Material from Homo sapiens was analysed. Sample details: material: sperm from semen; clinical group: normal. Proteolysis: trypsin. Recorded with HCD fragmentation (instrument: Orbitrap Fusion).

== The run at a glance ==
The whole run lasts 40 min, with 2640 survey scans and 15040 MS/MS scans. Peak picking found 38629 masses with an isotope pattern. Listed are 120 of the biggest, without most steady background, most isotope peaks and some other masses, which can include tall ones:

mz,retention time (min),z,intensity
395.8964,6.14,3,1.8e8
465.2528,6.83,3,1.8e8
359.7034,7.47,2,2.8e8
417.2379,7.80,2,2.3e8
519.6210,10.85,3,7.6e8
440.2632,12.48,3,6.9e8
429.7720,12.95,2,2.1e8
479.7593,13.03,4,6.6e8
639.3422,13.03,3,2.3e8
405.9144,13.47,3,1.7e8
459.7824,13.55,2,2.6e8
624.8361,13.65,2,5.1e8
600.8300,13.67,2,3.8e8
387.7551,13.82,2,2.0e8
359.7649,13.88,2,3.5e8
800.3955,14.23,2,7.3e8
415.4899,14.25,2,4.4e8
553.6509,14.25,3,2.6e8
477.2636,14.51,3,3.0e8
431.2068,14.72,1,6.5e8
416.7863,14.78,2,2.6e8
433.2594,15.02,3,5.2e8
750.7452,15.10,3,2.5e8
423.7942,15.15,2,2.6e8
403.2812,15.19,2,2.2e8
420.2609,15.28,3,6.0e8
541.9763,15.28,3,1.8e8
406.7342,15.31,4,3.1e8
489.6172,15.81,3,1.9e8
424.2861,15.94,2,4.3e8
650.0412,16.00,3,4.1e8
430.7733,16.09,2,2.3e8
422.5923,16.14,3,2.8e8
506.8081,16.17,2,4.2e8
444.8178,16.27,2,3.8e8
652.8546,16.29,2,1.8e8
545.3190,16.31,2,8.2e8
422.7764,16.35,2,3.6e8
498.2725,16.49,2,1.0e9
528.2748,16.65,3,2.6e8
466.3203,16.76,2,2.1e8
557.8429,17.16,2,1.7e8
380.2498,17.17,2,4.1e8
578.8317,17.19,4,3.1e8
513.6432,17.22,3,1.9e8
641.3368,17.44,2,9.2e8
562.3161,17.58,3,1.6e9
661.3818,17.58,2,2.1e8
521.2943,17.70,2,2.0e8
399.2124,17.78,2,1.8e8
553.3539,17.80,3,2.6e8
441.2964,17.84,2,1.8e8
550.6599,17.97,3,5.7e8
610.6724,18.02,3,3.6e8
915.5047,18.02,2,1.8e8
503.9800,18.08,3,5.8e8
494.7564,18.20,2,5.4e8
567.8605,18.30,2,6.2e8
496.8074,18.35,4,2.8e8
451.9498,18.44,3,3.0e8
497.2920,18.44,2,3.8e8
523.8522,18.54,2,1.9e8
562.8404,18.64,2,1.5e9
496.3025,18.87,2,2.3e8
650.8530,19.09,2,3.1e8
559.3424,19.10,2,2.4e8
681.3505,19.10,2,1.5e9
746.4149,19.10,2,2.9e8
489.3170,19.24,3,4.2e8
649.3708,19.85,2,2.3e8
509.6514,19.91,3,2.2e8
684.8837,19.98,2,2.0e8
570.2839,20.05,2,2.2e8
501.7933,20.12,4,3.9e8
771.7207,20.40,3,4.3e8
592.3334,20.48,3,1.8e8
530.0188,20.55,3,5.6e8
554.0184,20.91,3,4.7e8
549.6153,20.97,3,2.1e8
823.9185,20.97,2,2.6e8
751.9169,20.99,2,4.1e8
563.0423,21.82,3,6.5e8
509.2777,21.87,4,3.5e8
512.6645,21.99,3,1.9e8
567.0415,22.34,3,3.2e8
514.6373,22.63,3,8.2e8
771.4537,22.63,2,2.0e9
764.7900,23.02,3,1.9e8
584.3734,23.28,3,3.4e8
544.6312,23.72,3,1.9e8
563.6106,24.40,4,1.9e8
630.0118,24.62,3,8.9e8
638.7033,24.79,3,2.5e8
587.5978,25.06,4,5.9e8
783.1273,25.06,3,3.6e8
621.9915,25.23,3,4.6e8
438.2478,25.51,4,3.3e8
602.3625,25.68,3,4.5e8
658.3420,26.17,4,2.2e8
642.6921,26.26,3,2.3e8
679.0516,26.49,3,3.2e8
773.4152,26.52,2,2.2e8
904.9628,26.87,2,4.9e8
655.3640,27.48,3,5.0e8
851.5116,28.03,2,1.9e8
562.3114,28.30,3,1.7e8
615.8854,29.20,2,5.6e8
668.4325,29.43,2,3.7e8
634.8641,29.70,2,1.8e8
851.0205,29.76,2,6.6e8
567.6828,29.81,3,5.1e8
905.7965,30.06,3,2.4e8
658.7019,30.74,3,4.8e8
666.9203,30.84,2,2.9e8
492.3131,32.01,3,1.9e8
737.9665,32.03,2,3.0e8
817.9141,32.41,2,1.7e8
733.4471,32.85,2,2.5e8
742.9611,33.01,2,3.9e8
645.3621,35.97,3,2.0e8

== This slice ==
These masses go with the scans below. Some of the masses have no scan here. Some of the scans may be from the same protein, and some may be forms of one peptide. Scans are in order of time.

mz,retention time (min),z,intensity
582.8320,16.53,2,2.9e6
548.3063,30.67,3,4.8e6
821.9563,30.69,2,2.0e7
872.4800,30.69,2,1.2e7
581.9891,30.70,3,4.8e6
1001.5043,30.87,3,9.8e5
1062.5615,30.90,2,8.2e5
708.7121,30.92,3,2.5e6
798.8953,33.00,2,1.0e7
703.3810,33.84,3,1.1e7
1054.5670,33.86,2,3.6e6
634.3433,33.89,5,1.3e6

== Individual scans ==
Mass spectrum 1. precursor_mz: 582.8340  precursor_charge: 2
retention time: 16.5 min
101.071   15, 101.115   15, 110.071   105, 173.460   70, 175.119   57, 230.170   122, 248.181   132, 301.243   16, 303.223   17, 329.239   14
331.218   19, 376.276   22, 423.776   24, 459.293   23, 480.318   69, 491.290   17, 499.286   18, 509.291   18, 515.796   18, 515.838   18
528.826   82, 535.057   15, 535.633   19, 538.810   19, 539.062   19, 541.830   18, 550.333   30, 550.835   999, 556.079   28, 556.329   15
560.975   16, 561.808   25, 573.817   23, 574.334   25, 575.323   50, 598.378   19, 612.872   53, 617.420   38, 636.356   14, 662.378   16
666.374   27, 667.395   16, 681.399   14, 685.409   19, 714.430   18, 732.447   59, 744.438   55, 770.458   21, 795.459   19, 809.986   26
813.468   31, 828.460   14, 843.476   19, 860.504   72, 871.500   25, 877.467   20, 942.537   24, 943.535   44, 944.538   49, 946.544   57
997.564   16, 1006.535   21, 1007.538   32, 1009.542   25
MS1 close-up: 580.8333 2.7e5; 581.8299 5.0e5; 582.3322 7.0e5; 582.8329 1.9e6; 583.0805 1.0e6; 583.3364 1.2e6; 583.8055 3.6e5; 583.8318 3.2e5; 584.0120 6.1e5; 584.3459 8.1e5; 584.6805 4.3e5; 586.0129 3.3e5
Interpreted peaks:
101.071	imm(Q)
175.119	y1+
230.170	cleaved tag
303.223	a1+
331.218	b1+
550.835	prec-CH4SO++
556.329	y5-H2O+
574.334	y5+
598.378	b4-CH4SO+
662.378	b4+
685.409	b5-CH4SO+
770.458	y7-CH4SO+
813.468	b6-CH4SO+
877.467	b6+
Candidates, best first: {"[TMT6plex]-TM[Oxidation]LASQIR": 0.90}
From: Coiled-coil domain-containing protein 39 (CCDC39, Q9UFE4)

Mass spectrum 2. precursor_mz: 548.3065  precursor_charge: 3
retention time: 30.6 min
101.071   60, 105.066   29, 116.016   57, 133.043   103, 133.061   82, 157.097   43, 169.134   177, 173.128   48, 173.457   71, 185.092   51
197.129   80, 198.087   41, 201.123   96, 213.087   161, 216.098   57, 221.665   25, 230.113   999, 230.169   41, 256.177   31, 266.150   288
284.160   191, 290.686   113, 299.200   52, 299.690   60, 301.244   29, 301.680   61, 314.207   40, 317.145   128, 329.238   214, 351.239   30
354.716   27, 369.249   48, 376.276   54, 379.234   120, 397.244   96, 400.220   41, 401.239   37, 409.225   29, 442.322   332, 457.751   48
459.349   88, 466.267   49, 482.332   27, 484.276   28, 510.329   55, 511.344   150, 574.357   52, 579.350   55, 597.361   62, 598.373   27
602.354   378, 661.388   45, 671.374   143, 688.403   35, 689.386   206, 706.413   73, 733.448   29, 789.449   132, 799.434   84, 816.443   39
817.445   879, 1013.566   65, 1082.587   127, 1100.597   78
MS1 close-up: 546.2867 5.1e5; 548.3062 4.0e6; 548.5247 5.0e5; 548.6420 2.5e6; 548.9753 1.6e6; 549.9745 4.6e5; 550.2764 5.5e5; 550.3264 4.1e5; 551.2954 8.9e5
Interpreted peaks:
101.071	imm(Q)
133.043	imm(C(cam))
133.061	y1+
157.097	internal-SP-CO
169.134	internal-PV-CO
173.128	internal-SI-CO
185.092	internal-SP
197.129	internal-PV
198.087	internal-SQ-H2O
201.123	internal-SI
213.087	y2-NH3+
216.098	internal-SQ
230.113	y2+
230.169	cleaved tag
266.150	internal-PVS-H2O
284.160	internal-PVS
301.244	a1+
314.207	internal-SIL
317.145	y3+
329.238	b1+
397.244	internal-PVSI
401.239	internal-SILS
442.322	b2+
510.329	internal-PVSIL
574.357	a3+
597.361	internal-PVSILS
602.354	b3+
661.388	a4+
671.374	b4-H2O+
689.386	b4+
789.449	a5+
799.434	b5-H2O+
817.445	b5+
1013.566	b7+
1082.587	b8-H2O+
1100.597	b8+
Candidates, best first: {"[TMT6plex]-VLC[Carbamidomethyl]SQPVSILSPN": 0.99}
From: Acrosin-binding protein (ACRBP, Q8NEB7)

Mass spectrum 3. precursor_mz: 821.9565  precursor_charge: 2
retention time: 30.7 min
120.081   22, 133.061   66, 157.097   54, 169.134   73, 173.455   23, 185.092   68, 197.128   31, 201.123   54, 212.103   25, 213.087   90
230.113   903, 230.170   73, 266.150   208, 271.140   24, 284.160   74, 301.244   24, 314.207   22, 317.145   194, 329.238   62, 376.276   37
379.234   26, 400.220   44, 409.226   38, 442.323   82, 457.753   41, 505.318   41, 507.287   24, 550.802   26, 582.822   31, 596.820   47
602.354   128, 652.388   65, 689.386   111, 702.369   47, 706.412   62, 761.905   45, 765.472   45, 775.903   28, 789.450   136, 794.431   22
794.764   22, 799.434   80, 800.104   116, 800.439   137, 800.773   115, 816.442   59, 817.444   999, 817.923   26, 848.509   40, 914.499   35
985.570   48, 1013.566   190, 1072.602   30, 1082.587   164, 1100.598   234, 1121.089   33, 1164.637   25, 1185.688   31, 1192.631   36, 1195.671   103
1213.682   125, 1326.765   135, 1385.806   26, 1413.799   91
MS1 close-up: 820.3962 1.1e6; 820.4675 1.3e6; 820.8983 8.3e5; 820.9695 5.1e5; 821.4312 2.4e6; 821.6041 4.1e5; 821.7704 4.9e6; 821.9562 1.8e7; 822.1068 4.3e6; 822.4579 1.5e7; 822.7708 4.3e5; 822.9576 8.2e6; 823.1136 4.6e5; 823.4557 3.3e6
The same neutral mass as scan 2, in a different charge state and at about the same time. The peaks in common include scan 2's b3+, b4+, b5+, b7+, b8+, y1+, y2+ and y3+.
Interpreted peaks:
133.061	y1+
157.097	internal-SP-CO
169.134	internal-PV-CO
185.092	internal-SP
197.128	internal-PV
201.123	internal-SI
212.103	y2-H2O+
213.087	y2-NH3+
230.113	y2+
230.170	cleaved tag
266.150	internal-PVS-H2O
284.160	internal-PVS
301.244	a1+
314.207	internal-SIL
317.145	y3+
329.238	b1+
442.323	b2+
602.354	b3+
689.386	b4+
789.450	a5+
799.434	b5-H2O+
817.444	b5+
914.499	b6+
985.570	a7+
1013.566	b7+
1072.602	a8+
1082.587	b8-H2O+
1100.598	b8+
1185.688	a9+
1195.671	b9-H2O+
1213.682	b9+
1326.765	b10+
1385.806	a11+
1413.799	b11+
Candidates, best first: {"[TMT6plex]-VLC[Carbamidomethyl]SQPVSILSPN": 0.99}
From: Acrosin-binding protein (ACRBP, Q8NEB7)

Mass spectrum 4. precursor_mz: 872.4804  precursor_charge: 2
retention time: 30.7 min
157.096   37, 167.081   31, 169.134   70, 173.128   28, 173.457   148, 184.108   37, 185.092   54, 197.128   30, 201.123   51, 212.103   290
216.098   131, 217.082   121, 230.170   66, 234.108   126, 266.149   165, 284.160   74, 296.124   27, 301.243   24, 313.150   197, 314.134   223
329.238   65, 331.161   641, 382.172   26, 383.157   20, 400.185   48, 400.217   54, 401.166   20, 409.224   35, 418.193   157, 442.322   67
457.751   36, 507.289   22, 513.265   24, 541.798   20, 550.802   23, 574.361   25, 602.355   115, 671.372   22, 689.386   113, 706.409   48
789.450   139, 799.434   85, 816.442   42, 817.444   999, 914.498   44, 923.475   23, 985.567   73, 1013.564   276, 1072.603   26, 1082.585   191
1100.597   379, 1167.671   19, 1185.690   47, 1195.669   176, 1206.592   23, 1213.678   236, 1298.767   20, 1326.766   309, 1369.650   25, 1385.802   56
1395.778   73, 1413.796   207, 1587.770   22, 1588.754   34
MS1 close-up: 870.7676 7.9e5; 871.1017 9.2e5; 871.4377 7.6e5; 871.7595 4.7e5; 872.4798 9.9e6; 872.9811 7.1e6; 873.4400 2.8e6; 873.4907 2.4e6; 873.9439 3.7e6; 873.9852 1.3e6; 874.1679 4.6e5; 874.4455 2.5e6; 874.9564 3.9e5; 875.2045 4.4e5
Compared with scan 3, the neutral mass is about 101.05 Da heavier. The two peak together, so the shorter may have broken off the longer in the ion source. Shared peaks include that scan's b4+, b5+, b6+, b7+, b8+, b9+, b10+ and b11+. Shifted by that mass: scan 3's y1+ to 234.108 (y2+ here), y2+ to 331.161 (y3+ here), y3+ to 418.193 (y4+ here).
Interpreted peaks:
157.096	internal-SP-CO
167.081	internal-SP-H2O
169.134	internal-PV-CO
173.128	internal-SI-CO
184.108	internal-PN-CO
185.092	internal-SP
197.128	internal-PV
201.123	internal-SI
212.103	internal-PN
216.098	y2-H2O+
217.082	y2-NH3+
230.170	cleaved tag
234.108	y2+
266.149	internal-PVS-H2O
284.160	internal-PVS
301.243	a1+
313.150	y3-H2O+
314.134	y3-NH3+
329.238	b1+
331.161	y3+
400.185	y4-H2O+
401.166	y4-NH3+
418.193	y4+
442.322	b2+
513.265	y5-H2O+
574.361	a3+
602.355	b3+
671.372	b4-H2O+
689.386	b4+
789.450	a5+
799.434	b5-H2O+
817.444	b5+
914.498	b6+
985.567	a7+
1013.564	b7+
1072.603	a8+
1082.585	b8-H2O+
1100.597	b8+
1185.690	a9+
1195.669	b9-H2O+
1213.678	b9+
1298.767	a10+
1326.766	b10+
1385.802	a11+
1395.778	b11-H2O+
1413.796	b11+
Candidates, best first: {"[TMT6plex]-VLC[Carbamidomethyl]SQPVSILSPNT": 0.99}
From: Acrosin-binding protein (ACRBP, Q8NEB7)

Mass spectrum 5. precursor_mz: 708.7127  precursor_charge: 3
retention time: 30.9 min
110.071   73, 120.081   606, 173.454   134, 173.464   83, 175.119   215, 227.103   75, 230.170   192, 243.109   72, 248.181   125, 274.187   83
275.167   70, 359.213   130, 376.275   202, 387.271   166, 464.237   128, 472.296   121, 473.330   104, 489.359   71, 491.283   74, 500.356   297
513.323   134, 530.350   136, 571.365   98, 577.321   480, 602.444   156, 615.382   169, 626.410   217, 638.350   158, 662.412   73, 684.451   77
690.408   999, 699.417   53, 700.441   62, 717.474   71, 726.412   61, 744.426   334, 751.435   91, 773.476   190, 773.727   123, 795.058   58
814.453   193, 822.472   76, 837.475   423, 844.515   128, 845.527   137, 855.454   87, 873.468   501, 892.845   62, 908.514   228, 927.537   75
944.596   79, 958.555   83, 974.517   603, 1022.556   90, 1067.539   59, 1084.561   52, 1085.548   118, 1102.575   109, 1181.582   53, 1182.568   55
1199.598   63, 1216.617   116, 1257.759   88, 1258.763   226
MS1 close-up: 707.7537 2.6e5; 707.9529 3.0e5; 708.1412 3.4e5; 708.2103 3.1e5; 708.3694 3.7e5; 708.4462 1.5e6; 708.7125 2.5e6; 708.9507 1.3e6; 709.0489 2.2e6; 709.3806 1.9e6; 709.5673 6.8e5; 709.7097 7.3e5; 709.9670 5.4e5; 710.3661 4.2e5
Interpreted peaks:
120.081	imm(F)
175.119	y1+
230.170	cleaved tag
243.109	internal-NQ
274.187	y2+
387.271	y3+
464.237	b2+
500.356	y4+
513.323	b3-CH4SO+
577.321	b3+
615.382	y5+
626.410	b4-CH4SO+
662.412	a4+
690.408	b4+
726.412	y6-H2O+
744.426	y6+
773.476	b5-CH4SO+
837.475	b5+
844.515	b6-CH4SO+
855.454	y7-H2O+
873.468	y7+
908.514	b6+
958.555	b7-CH4SO+
974.517	y8+
1022.556	b7+
1084.561	y9-H2O+
1085.548	y9-NH3+
1102.575	y9+
1199.598	y10-NH3+
1216.617	y10+
Candidates, best first: {"[TMT6plex]-M[Oxidation]SLIFANQTEEDILVR": 0.99}
From: NADH-cytochrome b5 reductase 2 (CYB5R2, Q6BCY4)

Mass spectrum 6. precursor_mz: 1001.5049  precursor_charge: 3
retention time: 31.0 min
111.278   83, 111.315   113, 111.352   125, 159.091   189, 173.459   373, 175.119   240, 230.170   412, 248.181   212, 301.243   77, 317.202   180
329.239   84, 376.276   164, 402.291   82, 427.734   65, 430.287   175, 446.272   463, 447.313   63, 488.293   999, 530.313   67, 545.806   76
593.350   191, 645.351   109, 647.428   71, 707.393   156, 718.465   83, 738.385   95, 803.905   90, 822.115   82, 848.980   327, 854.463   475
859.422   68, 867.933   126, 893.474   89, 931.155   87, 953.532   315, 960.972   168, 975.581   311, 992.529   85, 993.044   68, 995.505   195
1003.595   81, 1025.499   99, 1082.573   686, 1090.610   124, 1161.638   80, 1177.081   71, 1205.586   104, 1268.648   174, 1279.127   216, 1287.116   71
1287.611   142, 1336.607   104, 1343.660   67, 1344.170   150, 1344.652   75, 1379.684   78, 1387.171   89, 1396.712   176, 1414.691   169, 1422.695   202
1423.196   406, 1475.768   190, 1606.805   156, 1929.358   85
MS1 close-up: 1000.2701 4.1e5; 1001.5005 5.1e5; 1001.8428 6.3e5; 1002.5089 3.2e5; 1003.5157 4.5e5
Interpreted peaks:
159.091	imm(W)
175.119	y1+
230.170	cleaved tag
317.202	b1+
402.291	a2+
430.287	b2+
446.272	y4+
488.293	y7++
530.313	internal-DGK[TMT6plex]
545.806	y8++
593.350	b3+
645.351	y10++
707.393	b5+
738.385	y12++
803.905	y13++
854.463	b6+
859.422	y14-NH3++
867.933	y14++
953.532	b7+
960.972	y15++
975.581	y7+
995.505	prec-H2O+++
1025.499	y16++
1082.573	b8+
1090.610	y8+
1161.638	y9+
1177.081	y19++
1205.586	y20++
1268.648	b9+
1279.127	b19++
1287.116	y21++
1287.611	y21++ isotope
1343.660	y22++
1344.170	y22++ isotope
1379.684	b10-NH3+
1396.712	b10+
1414.691	b22++
1475.768	y12+
1606.805	y13+
Candidates, best first: {"[TMT6plex]-SLYGGFVEWQMGEQADGK[TMT6plex]DSIAR": 0.99}
From: Diphosphomevalonate decarboxylase (MVD, P53602)

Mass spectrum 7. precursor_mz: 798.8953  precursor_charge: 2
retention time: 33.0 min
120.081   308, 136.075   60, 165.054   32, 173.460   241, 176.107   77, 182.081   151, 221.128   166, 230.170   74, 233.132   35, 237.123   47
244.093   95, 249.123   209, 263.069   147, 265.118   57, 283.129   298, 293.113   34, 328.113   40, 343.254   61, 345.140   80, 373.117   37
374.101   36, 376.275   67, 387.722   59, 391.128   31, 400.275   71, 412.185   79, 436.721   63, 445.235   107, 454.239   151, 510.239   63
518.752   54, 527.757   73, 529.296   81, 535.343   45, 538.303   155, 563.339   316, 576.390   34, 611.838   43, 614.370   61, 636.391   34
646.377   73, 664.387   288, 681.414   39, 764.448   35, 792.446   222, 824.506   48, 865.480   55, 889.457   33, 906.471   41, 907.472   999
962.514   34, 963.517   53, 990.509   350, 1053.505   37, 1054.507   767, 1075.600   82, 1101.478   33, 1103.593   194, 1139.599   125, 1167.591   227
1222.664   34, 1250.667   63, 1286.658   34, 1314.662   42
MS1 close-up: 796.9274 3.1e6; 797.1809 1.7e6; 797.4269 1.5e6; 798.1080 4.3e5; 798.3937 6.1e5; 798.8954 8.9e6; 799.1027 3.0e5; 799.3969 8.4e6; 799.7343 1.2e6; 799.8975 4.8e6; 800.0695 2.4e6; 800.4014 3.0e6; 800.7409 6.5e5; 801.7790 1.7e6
Interpreted peaks:
120.081	imm(F)
136.075	imm(Y)
182.081	y1+
221.128	internal-FT-CO
230.170	cleaved tag
244.093	internal-QD
249.123	internal-FT
263.069	internal-DM[Oxidation]
265.118	y2-H2O+
283.129	y2+
343.254	b1+
345.140	internal-TQD
391.128	internal-QDM[Oxidation]
400.275	b2+
412.185	y3-H2O+
535.343	a3+
563.339	b3+
636.391	a4+
646.377	b4-H2O+
664.387	b4+
764.448	a5+
792.446	b5+
889.457	b6-H2O+
907.472	b6+
990.509	b7-CH4SO+
1054.507	b7+
1103.593	b8-CH4SO+
1139.599	a8+
1167.591	b8+
1250.667	b9-CH4SO+
1286.658	a9+
1314.662	b9+
Candidates, best first: {"[TMT6plex]-LGYTQDM[Oxidation]IFTY": 0.99}
From: NADH-cytochrome b5 reductase 2 (CYB5R2, Q6BCY4)

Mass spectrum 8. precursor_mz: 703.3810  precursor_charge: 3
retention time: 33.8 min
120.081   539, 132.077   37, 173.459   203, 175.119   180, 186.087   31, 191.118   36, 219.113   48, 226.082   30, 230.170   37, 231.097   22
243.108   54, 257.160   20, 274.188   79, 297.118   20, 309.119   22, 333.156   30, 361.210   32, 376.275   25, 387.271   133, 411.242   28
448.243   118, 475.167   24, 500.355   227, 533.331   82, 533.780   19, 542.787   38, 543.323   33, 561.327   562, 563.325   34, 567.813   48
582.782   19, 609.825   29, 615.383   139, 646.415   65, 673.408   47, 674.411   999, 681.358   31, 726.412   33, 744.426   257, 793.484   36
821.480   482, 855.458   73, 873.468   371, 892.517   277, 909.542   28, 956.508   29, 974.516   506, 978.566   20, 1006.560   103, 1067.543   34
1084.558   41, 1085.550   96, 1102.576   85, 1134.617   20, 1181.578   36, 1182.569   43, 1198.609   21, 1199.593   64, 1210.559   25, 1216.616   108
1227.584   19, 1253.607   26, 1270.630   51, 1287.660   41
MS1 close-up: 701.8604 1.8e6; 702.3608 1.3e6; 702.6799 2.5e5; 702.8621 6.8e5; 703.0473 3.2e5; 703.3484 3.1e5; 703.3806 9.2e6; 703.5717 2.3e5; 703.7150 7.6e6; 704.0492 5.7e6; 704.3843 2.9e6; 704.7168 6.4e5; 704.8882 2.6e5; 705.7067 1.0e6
Against scan 5, the neutral mass is about 16.00 Da lighter. Shared peaks include that scan's y3+, y4+, y5+, y6+, y7+, y8+, y9+ and y10+. Moved by the same mass: scan 5's b2+ to 448.243, b3+ to 561.327, b4+ to 674.411, b5+ to 821.480, b6+ to 892.517.
Interpreted peaks:
120.081	imm(F)
175.119	y1+
186.087	internal-AN
191.118	internal-FA-CO
219.113	internal-FA
230.170	cleaved tag
231.097	internal-TE
243.108	internal-NQ
257.160	y2-NH3+
274.188	y2+
333.156	internal-FAN
361.210	b1+
387.271	y3+
448.243	b2+
475.167	internal-TEED
500.355	y4+
533.331	a3+
542.787	y9-H2O++
561.327	b3+
615.383	y5+
646.415	a4+
674.411	b4+
726.412	y6-H2O+
744.426	y6+
793.484	a5+
821.480	b5+
855.458	y7-H2O+
873.468	y7+
892.517	b6+
956.508	y8-H2O+
974.516	y8+
978.566	a7+
1006.560	b7+
1084.558	y9-H2O+
1085.550	y9-NH3+
1102.576	y9+
1134.617	b8+
1198.609	y10-H2O+
1199.593	y10-NH3+
1216.616	y10+
1270.630	y11-NH3+
1287.660	y11+
Candidates, best first: {"[TMT6plex]-MSLIFANQTEEDILVR": 0.99}
From: NADH-cytochrome b5 reductase 2 (CYB5R2, Q6BCY4)

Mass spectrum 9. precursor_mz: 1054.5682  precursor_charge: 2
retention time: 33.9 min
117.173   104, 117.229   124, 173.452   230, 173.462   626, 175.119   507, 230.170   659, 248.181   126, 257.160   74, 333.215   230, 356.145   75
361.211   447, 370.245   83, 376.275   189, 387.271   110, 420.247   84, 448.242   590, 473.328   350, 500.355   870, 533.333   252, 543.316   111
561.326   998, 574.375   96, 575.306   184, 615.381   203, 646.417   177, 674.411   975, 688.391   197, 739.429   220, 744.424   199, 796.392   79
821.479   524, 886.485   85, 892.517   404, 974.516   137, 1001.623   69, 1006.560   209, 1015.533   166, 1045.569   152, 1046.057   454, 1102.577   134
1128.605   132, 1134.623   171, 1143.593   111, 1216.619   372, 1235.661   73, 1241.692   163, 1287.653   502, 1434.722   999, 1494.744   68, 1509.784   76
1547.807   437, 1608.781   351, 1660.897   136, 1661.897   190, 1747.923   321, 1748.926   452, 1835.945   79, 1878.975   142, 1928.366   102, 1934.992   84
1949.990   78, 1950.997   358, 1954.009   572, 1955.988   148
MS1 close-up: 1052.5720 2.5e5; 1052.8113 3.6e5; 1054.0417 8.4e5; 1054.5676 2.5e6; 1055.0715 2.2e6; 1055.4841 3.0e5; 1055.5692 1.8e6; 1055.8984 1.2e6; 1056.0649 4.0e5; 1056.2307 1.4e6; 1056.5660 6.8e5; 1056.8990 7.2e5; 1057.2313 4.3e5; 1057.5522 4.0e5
The same neutral mass as scan 8, at another charge and at about the same time. Recurring here: scan 8's y3+, y4+, y5+, y6+, y8+, y9+, y10+ and y11+.
Interpreted peaks:
175.119	y1+
230.170	cleaved tag
257.160	y2-NH3+
333.215	a1+
361.211	b1+
370.245	y3-NH3+
387.271	y3+
420.247	a2+
448.242	b2+
500.355	y4+
533.333	a3+
543.316	b3-H2O+
561.326	b3+
615.381	y5+
646.417	a4+
674.411	b4+
744.424	y6+
821.479	b5+
892.517	b6+
974.516	y8+
1006.560	b7+
1045.569	prec-H2O++
1046.057	prec-NH3++
1102.577	y9+
1134.623	b8+
1216.619	y10+
1235.661	b9+
1287.653	y11+
1434.722	y12+
1547.807	y13+
1608.781	b12+
1660.897	y14+
1661.897	y14+ isotope
1747.923	y15+
1748.926	y15+ isotope
Candidates, best first: {"[TMT6plex]-MSLIFANQTEEDILVR": 0.99}
From: NADH-cytochrome b5 reductase 2 (CYB5R2, Q6BCY4)

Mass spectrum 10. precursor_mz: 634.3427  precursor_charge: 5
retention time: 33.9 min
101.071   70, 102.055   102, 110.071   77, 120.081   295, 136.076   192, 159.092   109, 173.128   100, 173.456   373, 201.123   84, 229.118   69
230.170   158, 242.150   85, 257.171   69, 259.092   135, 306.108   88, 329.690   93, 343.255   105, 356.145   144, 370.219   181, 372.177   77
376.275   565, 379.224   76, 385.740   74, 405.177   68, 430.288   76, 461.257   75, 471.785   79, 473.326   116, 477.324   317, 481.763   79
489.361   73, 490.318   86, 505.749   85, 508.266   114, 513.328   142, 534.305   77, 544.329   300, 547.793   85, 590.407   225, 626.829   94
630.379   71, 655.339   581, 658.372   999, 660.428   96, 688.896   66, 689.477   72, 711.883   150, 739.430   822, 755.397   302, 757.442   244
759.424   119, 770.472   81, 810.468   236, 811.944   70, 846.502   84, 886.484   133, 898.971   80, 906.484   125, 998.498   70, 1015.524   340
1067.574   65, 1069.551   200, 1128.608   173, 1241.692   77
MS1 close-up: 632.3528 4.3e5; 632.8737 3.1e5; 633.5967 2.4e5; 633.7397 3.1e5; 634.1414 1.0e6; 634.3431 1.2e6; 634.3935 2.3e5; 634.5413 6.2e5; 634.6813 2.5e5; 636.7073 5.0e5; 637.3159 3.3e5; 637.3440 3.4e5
Interpreted peaks:
101.071	imm(Q)
102.055	imm(E)
110.071	imm(H)
173.128	internal-SL-CO
201.123	internal-SL
229.118	internal-VE
230.170	cleaved tag
242.150	internal-LQ
257.171	y2++
259.092	internal-EE
343.255	b1+
370.219	y4++
372.177	internal-EEL
376.275	y1+
430.288	b2+
461.257	y6-NH3++
544.329	b3+
626.829	y9++
630.379	a4+
655.339	y10++
658.372	b4+
711.883	y11++
739.430	y4+
755.397	y12++
757.442	b5+
810.468	y5+
811.944	y13++
886.484	b6+
898.971	y15++
998.498	b7-NH3+
1015.524	b7+
1067.574	y7+
1128.608	b8+
1241.692	b9+
Candidates, best first: {"[TMT6plex]-LSNNVEELLQSSLSLGGQEQAPEHK[TMT6plex] selected as M+2": 0.98}
From: Acrosin-binding protein (ACRBP, Q8NEB7)

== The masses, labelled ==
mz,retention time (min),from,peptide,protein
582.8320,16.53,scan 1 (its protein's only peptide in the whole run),[TMT6plex]-TM[Oxidation]LASQIR,CCDC39 (rests on one peptide)
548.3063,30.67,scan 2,[TMT6plex]-VLC[Carbamidomethyl]SQPVSILSPN,ACRBP
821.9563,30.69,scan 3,[TMT6plex]-VLC[Carbamidomethyl]SQPVSILSPN,ACRBP
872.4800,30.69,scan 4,[TMT6plex]-VLC[Carbamidomethyl]SQPVSILSPNT,ACRBP
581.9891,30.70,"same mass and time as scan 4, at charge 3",[TMT6plex]-VLC[Carbamidomethyl]SQPVSILSPNT,ACRBP
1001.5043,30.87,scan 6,[TMT6plex]-SLYGGFVEWQMGEQADGK[TMT6plex]DSIAR,MVD
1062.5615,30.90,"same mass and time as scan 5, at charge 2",[TMT6plex]-M[Oxidation]SLIFANQTEEDILVR,CYB5R2
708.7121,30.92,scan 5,[TMT6plex]-M[Oxidation]SLIFANQTEEDILVR,CYB5R2
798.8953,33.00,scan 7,[TMT6plex]-LGYTQDM[Oxidation]IFTY,CYB5R2
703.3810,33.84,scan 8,[TMT6plex]-MSLIFANQTEEDILVR,CYB5R2
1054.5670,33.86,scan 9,[TMT6plex]-MSLIFANQTEEDILVR,CYB5R2
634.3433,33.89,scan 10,[TMT6plex]-LSNNVEELLQSSLSLGGQEQAPEHK[TMT6plex] selected as M+2,ACRBP

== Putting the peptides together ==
- Scans 2, 3, 4 and 10: 3 peptides of Acrosin-binding protein (ACRBP, Q8NEB7). These scans cover residues 121-134 and 172-196 of its 543 residues.
- Scans 5, 7, 8 and 9: 2 peptides of NADH-cytochrome b5 reductase 2 (CYB5R2, Q6BCY4). These scans cover residues 179-194 and 266-276 of its 276 residues.